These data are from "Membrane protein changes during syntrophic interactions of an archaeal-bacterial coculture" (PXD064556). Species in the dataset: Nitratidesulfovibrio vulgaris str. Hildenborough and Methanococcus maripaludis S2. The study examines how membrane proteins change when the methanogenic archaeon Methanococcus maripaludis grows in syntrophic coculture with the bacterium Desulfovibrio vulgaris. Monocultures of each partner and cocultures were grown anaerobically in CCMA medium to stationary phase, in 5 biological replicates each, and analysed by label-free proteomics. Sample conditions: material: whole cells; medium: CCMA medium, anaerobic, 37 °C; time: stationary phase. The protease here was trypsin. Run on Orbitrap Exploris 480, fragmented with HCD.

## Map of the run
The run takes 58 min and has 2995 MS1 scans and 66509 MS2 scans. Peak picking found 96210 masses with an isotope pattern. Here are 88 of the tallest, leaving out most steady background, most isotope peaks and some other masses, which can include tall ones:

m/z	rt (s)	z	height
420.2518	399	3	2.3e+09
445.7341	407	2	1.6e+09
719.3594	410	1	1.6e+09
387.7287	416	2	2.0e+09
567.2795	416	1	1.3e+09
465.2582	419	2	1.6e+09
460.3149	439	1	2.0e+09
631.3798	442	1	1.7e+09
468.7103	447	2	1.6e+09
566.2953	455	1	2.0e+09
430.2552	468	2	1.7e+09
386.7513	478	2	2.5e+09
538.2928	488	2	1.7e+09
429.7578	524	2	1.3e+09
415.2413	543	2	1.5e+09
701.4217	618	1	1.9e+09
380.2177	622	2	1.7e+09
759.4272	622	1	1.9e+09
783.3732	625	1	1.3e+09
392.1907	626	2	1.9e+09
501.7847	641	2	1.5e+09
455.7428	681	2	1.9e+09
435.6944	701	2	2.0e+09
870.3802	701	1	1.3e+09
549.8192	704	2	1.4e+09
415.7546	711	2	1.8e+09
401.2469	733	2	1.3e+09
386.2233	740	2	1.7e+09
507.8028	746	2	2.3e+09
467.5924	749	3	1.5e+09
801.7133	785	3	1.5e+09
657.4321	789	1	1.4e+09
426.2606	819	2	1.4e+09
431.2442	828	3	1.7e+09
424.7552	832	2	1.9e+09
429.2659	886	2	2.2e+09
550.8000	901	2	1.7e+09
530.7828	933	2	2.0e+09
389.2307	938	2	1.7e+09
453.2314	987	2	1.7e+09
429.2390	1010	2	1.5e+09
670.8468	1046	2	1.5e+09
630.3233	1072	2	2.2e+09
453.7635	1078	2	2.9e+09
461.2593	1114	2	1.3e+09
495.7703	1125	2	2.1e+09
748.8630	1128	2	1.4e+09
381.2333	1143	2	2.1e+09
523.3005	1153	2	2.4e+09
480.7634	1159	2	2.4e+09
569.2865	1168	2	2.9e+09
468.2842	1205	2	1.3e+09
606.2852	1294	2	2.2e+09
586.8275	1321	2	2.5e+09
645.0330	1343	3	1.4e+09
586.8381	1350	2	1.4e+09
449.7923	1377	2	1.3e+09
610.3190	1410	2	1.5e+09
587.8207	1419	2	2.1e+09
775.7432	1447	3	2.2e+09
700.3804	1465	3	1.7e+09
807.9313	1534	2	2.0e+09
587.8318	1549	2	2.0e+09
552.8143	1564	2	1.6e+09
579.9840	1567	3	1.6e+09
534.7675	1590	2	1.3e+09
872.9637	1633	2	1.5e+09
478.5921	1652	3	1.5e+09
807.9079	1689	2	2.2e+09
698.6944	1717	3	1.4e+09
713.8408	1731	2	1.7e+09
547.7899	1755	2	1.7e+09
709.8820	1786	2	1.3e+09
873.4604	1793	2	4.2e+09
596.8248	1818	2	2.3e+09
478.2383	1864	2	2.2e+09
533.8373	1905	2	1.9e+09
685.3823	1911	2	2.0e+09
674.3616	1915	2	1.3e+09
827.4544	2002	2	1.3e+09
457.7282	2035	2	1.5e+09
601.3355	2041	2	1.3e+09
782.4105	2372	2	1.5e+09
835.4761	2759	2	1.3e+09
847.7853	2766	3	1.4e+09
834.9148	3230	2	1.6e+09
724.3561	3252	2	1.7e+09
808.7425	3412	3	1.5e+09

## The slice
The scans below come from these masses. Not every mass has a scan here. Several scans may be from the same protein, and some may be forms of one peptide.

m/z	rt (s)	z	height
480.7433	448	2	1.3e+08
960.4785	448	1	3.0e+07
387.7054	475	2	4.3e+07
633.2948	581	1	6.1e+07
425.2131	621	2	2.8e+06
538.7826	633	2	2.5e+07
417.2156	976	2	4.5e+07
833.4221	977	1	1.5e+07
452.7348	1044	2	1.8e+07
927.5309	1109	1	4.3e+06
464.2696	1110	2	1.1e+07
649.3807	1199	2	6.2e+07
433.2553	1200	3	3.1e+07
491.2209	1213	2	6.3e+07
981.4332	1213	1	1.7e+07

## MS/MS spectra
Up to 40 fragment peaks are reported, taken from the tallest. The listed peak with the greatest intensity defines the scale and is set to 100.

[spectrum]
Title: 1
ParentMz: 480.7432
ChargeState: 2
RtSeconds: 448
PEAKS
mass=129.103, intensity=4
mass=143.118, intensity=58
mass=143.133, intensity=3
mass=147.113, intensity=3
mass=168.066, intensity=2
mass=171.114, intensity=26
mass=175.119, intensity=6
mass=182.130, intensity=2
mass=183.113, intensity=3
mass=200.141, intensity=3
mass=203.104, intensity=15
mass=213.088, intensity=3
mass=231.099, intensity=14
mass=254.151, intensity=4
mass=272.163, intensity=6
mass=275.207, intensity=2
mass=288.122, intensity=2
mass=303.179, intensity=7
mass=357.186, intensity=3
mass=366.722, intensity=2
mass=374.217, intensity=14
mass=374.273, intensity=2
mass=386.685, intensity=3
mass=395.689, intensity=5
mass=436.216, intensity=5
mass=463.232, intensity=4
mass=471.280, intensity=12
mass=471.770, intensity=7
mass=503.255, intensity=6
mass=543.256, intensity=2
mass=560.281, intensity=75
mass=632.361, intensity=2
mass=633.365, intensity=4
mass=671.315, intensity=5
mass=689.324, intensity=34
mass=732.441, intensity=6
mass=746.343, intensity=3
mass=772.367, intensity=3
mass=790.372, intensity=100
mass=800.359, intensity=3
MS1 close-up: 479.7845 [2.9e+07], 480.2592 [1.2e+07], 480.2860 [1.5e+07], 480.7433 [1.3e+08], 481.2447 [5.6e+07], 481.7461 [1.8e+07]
Hits:
- AVTEGEAGAR [99%]
Annotation: 790.372 -> y8, 560.281 -> y6, 143.118 -> a2, 689.324 -> y7, 171.114 -> b2, 203.104 -> int. TE-CO, 374.217 -> y4, 231.099 -> int. TE, 303.179 -> y3, 175.119 -> y1, 503.255 -> y5, 272.163 -> b3, 395.689 -> y8 2+, 671.315 -> y7-H2O, 436.216 -> y9-H2O 2+, 254.151 -> b3-H2O, 386.685 -> y8-H2O 2+, 357.186 -> y4-NH3, 213.088 -> int. TE-H2O, 772.367 -> y8-H2O, 288.122 -> int. TEG, 543.256 -> y6-NH3

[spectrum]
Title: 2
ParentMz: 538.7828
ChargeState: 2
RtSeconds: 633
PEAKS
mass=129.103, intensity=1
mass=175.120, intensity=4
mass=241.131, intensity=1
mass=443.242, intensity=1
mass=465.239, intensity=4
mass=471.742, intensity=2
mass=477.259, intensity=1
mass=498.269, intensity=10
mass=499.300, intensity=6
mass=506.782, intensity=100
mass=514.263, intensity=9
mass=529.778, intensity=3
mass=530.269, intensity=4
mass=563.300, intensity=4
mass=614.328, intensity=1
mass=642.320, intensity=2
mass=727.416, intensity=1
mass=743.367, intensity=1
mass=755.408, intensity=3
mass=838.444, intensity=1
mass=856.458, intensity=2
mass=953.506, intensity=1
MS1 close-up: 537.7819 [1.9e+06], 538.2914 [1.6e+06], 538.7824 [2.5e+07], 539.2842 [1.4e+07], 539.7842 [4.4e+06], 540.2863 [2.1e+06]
Hits:
- RIEDAGLM(+15.99)R [99%]
Annotation: 506.782 -> parent-CH4SO 2+, 514.263 -> b4, 499.300 -> y5-CH4SO, 563.300 -> y5, 530.269 -> parent-NH3 2+, 175.120 -> y1, 755.408 -> b7, 529.778 -> parent-H2O 2+, 856.458 -> y8-CH4SO, 642.320 -> b6, 727.416 -> a7, 838.444 -> b8-CH4SO, 614.328 -> a6, 743.367 -> y7-CH4SO

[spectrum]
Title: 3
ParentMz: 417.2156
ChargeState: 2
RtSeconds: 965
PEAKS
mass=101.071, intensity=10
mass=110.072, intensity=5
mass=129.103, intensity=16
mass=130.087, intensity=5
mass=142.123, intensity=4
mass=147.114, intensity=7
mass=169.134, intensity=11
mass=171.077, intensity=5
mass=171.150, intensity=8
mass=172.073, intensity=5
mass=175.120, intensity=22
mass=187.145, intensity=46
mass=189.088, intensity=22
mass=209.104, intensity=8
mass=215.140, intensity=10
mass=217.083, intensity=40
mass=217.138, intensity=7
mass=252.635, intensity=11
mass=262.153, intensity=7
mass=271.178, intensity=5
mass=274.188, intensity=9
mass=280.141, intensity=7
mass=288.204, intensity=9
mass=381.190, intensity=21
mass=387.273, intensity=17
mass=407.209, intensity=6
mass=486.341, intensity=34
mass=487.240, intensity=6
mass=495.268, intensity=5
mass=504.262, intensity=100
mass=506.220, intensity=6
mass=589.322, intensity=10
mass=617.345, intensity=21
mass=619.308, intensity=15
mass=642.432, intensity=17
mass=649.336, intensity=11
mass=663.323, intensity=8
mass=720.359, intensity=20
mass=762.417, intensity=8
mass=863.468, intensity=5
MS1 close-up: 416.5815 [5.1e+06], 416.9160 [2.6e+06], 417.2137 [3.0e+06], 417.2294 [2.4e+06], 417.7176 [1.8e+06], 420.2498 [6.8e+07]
Hits:
- SEIPTMR [90%]
Annotation: 504.262 -> y4, 217.083 -> b2, 189.088 -> a2, 175.120 -> y1, 617.345 -> y5, 252.635 -> y4 2+, 487.240 -> y4-NH3, 407.209 -> y3
Likely also present: AHATPQGVVVLR/3 at m/z 416.58, with 209.104 -> b2, 280.141 -> b3, 288.204 -> y2, 381.190 -> b4, 387.273 -> y3, 486.341 -> y4, 642.432 -> y6, 663.323 -> b7

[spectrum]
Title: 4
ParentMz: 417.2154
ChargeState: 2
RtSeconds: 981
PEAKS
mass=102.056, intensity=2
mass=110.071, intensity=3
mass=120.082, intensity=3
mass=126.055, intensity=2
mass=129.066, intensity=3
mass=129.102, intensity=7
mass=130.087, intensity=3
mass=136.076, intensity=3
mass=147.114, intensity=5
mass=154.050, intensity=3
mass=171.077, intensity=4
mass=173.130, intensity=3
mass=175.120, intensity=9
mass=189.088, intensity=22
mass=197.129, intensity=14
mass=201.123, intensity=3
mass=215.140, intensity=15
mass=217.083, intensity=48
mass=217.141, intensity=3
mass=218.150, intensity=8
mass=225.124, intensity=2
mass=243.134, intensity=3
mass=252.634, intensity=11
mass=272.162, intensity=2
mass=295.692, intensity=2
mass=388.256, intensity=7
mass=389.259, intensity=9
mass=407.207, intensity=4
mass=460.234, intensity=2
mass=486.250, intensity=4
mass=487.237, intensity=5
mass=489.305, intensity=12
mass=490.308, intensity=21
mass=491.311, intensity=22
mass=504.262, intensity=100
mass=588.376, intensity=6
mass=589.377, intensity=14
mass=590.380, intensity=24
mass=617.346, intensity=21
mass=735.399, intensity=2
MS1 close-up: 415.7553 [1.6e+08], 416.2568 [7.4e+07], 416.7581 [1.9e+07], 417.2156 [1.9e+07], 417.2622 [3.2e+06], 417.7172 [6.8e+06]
Same precursor as scan 3 and at about the same time. The peaks in common include scan 3's b2, y1, y3, y4, y4 2+ and y5.
Hits:
- SEIPTMR [99%]
Annotation: 504.262 -> y4, 217.083 -> b2, 189.088 -> a2, 617.346 -> y5, 215.140 -> int. EI-CO, 252.634 -> y4 2+, 175.120 -> y1, 487.237 -> y4-NH3, 407.207 -> y3, 486.250 -> y4-H2O, 243.134 -> int. EI, 102.056 -> imm(E), 225.124 -> int. EI-H2O

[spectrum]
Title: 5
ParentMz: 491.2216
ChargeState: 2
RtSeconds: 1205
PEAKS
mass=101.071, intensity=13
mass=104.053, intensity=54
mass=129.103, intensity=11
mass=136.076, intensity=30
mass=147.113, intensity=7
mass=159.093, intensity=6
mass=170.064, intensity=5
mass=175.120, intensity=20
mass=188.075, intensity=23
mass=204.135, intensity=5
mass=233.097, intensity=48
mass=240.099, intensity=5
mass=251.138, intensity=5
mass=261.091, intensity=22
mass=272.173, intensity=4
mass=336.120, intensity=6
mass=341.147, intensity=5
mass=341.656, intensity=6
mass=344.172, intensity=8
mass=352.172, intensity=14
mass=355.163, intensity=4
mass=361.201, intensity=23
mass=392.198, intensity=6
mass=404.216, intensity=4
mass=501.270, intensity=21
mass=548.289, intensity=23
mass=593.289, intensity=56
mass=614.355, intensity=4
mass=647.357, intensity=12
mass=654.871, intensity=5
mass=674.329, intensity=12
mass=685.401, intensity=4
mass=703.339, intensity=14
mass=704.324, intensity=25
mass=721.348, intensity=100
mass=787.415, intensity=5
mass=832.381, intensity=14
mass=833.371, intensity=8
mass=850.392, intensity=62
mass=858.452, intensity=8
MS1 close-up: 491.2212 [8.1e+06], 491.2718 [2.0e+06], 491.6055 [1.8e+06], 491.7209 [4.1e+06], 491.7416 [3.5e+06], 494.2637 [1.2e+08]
Hits:
- MEQTMWR [99%]
Annotation: 721.348 -> y5, 850.392 -> y6, 593.289 -> y4, 104.053 -> imm(M), 233.097 -> a2, 704.324 -> y5-NH3, 361.201 -> y2, 261.091 -> b2, 175.120 -> y1, 352.172 -> y5-H2O 2+, 703.339 -> y5-H2O, 832.381 -> y6-H2O, 101.071 -> imm(Q), 833.371 -> y6-NH3, 344.172 -> y2-NH3, 159.093 -> imm(W)
Likely also present: YERPQIALPAGEK/3 at m/z 491.27, with 147.113 -> y1, 404.216 -> y4, 501.270 -> y5, 614.355 -> y6, 674.329 -> b5, 787.415 -> b6, 858.452 -> b7

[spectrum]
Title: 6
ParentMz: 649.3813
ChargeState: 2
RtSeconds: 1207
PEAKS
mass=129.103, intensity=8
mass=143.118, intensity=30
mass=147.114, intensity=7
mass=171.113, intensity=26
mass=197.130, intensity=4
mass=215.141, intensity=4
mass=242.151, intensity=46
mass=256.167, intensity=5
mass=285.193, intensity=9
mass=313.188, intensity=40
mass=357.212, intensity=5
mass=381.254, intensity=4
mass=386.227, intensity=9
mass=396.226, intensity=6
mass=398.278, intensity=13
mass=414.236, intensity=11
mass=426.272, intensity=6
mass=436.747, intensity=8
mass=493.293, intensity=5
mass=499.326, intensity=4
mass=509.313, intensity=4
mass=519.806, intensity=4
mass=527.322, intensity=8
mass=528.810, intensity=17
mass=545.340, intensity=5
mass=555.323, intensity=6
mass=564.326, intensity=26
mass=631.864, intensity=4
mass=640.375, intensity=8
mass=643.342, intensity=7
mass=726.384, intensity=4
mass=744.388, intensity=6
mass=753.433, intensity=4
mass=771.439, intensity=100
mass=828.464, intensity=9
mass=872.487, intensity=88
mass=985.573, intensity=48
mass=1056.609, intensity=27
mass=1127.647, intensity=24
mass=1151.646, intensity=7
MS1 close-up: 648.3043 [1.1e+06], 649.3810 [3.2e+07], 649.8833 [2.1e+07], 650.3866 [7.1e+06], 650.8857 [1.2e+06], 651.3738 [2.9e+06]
Hits:
- GIAALTPERIEK [99%]
Annotation: 771.439 -> y6, 872.487 -> y7, 985.573 -> y8, 242.151 -> b3, 313.188 -> b4, 143.118 -> a2, 1056.609 -> y9, 171.113 -> b2, 564.326 -> y10 2+, 1127.647 -> y10, 528.810 -> y9 2+, 398.278 -> a5, 285.193 -> a4, 386.227 -> y6 2+, 436.747 -> y7 2+, 527.322 -> b6, 129.103 -> y1-H2O, 640.375 -> parent-H2O 2+, 1151.646 -> b11, 147.114 -> y1, 426.272 -> b5, 555.323 -> y10-H2O 2+, 256.167 -> int. IAA, 545.340 -> y4, 357.212 -> int. AALT, 493.293 -> y8 2+, 519.806 -> y9-H2O 2+, 215.141 -> int. LT, 197.130 -> int. LT-H2O, 753.433 -> y6-H2O, 499.326 -> a6, 509.313 -> b6-H2O

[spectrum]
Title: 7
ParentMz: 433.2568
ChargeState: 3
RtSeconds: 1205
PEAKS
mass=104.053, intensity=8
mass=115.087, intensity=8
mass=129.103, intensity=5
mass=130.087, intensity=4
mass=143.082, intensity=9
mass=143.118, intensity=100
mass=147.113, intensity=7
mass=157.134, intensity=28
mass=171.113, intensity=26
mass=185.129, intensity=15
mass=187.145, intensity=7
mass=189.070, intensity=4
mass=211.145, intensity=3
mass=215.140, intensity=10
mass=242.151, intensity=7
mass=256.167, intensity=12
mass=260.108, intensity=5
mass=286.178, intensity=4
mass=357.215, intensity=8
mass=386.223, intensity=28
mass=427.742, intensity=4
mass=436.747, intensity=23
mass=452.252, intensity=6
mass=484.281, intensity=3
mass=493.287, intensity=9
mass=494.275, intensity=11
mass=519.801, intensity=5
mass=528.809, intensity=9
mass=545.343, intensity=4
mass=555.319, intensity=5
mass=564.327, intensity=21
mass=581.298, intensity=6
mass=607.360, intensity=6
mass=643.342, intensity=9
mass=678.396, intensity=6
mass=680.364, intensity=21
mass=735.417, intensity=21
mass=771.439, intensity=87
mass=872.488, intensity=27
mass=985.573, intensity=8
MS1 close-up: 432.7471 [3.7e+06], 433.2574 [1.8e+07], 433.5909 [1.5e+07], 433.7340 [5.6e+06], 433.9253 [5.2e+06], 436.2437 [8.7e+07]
Same neutral mass as scan 6, in a different charge state and at about the same time. The peaks in common include scan 6's y6, y6 2+, y7, y7 2+, y8, y8 2+, y9 2+ and y10 2+.
Hits:
- GIAALTPERIEK [99%]
Annotation: 143.118 -> a2, 771.439 -> y6, 386.223 -> y6 2+, 157.134 -> int. IA-CO, 872.488 -> y7, 171.113 -> b2, 436.747 -> y7 2+, 564.327 -> y10 2+, 185.129 -> int. IA, 256.167 -> int. IAA, 215.140 -> int. LT, 528.809 -> y9 2+, 143.082 -> int. AA, 493.287 -> y8 2+, 115.087 -> int. AA-CO, 357.215 -> int. AALT, 985.573 -> y8, 242.151 -> b3, 147.113 -> y1, 187.145 -> int. LT-CO, 555.319 -> y10-H2O 2+, 519.801 -> y9-H2O 2+, 129.103 -> y1-H2O, 286.178 -> int. ALT, 427.742 -> y7-H2O 2+, 545.343 -> y4, 130.087 -> y1-NH3, 484.281 -> y8-H2O 2+

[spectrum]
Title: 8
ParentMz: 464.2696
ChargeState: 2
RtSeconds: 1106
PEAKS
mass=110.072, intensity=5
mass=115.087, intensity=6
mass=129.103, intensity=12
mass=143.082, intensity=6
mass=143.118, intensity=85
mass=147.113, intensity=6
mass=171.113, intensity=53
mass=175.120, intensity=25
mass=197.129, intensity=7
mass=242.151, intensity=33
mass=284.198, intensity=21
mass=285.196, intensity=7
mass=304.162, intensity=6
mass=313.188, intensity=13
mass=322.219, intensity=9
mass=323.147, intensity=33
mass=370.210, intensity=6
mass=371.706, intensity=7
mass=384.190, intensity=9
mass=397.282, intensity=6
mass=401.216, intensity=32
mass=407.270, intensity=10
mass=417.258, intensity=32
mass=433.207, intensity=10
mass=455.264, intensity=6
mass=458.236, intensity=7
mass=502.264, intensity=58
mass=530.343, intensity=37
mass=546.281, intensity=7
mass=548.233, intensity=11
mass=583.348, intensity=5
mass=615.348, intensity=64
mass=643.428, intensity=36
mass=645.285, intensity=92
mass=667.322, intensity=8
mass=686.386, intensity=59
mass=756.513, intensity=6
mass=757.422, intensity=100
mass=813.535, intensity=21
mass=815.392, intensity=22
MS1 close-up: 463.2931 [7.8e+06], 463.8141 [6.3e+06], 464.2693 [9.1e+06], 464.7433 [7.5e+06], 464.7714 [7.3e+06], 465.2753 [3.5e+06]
Against scan 6, the neutral mass is about 370.22 Da lighter. Recurring here: scan 6's b2, b3 and b4. Moved by the same mass: that scan's y4 to 175.120 (y1 here), y6 to 401.216 (y3 here), y7 to 502.264 (y4 here), y8 to 615.348 (y5 here), y9 to 686.386 (y6 here).
Hits:
- GIAALTPER [99%]
Annotation: 757.422 -> y7, 143.118 -> a2, 615.348 -> y5, 686.386 -> y6, 502.264 -> y4, 171.113 -> b2, 242.151 -> b3, 401.216 -> y3, 175.120 -> y1, 313.188 -> b4, 384.190 -> y3-NH3, 115.087 -> int. AA-CO, 455.264 -> parent-H2O 2+, 143.082 -> int. AA, 304.162 -> y2, 370.210 -> y7-H2O 2+
Likely also present: IGILIGGKR/2 at m/z 463.81, with 284.198 -> b3, 397.282 -> b4, 417.258 -> y4, 530.343 -> y5, 643.428 -> y6, 756.513 -> y7, 813.535 -> y8

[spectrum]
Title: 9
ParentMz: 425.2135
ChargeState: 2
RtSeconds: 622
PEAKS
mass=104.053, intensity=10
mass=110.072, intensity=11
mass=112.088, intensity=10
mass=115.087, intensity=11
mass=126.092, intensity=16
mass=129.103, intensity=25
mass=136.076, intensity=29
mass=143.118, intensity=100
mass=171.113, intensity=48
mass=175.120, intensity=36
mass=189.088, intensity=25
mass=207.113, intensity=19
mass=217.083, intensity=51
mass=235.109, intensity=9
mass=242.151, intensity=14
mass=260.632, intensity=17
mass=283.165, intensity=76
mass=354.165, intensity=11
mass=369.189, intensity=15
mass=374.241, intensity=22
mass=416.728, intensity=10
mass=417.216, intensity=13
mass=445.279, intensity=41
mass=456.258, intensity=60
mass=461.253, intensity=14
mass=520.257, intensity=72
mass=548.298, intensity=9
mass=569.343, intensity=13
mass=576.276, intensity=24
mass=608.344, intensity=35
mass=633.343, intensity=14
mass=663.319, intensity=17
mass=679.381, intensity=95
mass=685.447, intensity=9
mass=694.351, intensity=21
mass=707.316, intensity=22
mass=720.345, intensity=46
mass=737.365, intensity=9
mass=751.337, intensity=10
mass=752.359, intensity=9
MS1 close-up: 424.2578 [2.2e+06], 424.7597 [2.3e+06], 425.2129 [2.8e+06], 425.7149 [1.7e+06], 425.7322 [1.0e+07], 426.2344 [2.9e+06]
Relative to scan 3, the neutral mass is about 16.00 Da heavier. The peaks in common include scan 3's b2 and y1. Moved by the same mass, divided by the ion's charge: scan 3's y4 to 520.257, y4 2+ to 260.632, y5 to 633.343.
Hits:
- SEIPTM(+15.99)R [90%]
Annotation: 520.257 -> y4, 456.258 -> y4-CH4SO, 217.083 -> b2, 175.120 -> y1, 189.088 -> a2, 260.632 -> y4 2+, 633.343 -> y5, 569.343 -> y5-CH4SO, 112.088 -> imm(R-NH3), 104.053 -> imm(M)

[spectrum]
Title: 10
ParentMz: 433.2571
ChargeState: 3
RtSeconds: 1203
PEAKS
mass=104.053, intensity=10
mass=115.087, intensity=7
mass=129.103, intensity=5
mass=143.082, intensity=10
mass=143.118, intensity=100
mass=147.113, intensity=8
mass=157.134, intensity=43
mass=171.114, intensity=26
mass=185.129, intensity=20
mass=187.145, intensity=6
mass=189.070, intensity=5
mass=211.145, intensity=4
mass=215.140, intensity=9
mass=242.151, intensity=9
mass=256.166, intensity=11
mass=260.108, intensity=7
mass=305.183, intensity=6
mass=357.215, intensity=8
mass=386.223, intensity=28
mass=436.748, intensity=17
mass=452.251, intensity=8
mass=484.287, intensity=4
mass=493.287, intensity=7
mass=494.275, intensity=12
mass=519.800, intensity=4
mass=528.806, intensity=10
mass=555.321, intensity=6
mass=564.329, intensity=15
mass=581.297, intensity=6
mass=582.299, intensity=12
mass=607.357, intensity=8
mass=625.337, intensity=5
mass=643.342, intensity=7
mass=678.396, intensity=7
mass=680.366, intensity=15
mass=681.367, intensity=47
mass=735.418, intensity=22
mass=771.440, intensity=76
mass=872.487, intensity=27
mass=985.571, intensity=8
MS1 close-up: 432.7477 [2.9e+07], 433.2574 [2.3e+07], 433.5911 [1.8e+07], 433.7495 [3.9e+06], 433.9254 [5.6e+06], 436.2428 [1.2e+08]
The same precursor as scan 7 and at about the same time. The peaks in common include that scan's y6, y6 2+, y7, y7 2+, y8, y8 2+, y9 2+ and y10 2+.
Hits:
- GIAALTPERIEK [99%]
Annotation: 143.118 -> a2, 771.440 -> y6, 386.223 -> y6 2+, 872.487 -> y7, 171.114 -> b2, 436.748 -> y7 2+, 564.329 -> y10 2+, 256.166 -> int. IAA, 143.082 -> int. AA, 528.806 -> y9 2+, 215.140 -> int. LT, 242.151 -> b3, 357.215 -> int. AALT, 985.571 -> y8, 147.113 -> y1, 115.087 -> int. AA-CO, 493.287 -> y8 2+, 187.145 -> int. LT-CO, 555.321 -> y10-H2O 2+, 129.103 -> y1-H2O, 625.337 -> int. PERIE, 519.800 -> y9-H2O 2+, 484.287 -> y8-H2O 2+
Likely also present: AIVEFTGK/2 at m/z 432.75, with 185.129 -> b2, 305.183 -> y3, 452.251 -> y4, 581.297 -> y5, 680.366 -> y6

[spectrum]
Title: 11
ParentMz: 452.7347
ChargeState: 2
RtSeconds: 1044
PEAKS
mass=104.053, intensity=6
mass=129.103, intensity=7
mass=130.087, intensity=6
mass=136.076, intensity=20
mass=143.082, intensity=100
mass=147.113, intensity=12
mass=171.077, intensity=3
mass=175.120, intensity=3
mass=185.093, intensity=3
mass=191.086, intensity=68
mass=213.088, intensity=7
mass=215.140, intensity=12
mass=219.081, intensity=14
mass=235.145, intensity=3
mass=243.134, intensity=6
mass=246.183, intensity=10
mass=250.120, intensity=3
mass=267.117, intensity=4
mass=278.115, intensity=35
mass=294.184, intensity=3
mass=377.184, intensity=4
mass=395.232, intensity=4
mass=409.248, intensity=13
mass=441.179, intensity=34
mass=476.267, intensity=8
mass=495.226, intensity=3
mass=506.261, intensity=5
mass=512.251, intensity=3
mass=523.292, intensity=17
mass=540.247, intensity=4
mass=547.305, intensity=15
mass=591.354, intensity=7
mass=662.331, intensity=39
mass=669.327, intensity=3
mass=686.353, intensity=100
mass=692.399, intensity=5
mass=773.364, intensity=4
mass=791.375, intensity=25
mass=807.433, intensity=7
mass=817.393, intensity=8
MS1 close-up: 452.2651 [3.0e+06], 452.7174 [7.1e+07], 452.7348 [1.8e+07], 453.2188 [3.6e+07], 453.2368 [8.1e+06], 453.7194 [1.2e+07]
Hits:
- IEDAGLMR [99%]
Annotation: 662.331 -> y6, 791.375 -> y7, 547.305 -> y5, 215.140 -> a2, 476.267 -> y4, 243.134 -> b2, 104.053 -> imm(M), 773.364 -> y7-H2O, 175.120 -> y1
Likely also present: SMYNYVK/2 at m/z 452.72, with 147.113 -> y1, 219.081 -> b2, 246.183 -> y2, 409.248 -> y3, 523.292 -> y4, 686.353 -> y5, 817.393 -> y6

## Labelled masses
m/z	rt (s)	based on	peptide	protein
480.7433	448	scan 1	AVTEGEAGAR	Ferredoxin, 4Fe-4S, putative (Q72FF0)
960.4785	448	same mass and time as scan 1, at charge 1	AVTEGEAGAR	Ferredoxin, 4Fe-4S, putative (Q72FF0)
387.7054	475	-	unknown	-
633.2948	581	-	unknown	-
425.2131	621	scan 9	SEIPTM(+15.99)R	Ferredoxin, 4Fe-4S, putative (Q72FF0)
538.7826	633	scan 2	RIEDAGLM(+15.99)R	Ferredoxin, 4Fe-4S, putative (Q72FF0)
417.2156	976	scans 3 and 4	SEIPTMR	Ferredoxin, 4Fe-4S, putative (Q72FF0)
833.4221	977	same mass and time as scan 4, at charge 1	SEIPTMR	Ferredoxin, 4Fe-4S, putative (Q72FF0)
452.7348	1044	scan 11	IEDAGLMR	Ferredoxin, 4Fe-4S, putative (Q72FF0)
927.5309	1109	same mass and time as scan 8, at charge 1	GIAALTPER	Ferredoxin, 4Fe-4S, putative (Q72FF0)
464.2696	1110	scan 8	GIAALTPER	Ferredoxin, 4Fe-4S, putative (Q72FF0)
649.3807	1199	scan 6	GIAALTPERIEK	Ferredoxin, 4Fe-4S, putative (Q72FF0)
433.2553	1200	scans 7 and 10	GIAALTPERIEK	Ferredoxin, 4Fe-4S, putative (Q72FF0)
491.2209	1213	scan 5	MEQTMWR	Ferredoxin, 4Fe-4S, putative (Q72FF0)
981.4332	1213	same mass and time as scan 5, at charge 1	MEQTMWR	Ferredoxin, 4Fe-4S, putative (Q72FF0)

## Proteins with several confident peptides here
- Scans 1, 2, 3, 4, 5, 6, 7, 8, 9, 10 and 11: 7 peptides of Ferredoxin, 4Fe-4S, putative (DVU_0264, Q72FF0, Nitratidesulfovibrio vulgaris). These scans cover residues 7-27, 31-40, 76-82 and 177-183 of its 439 residues.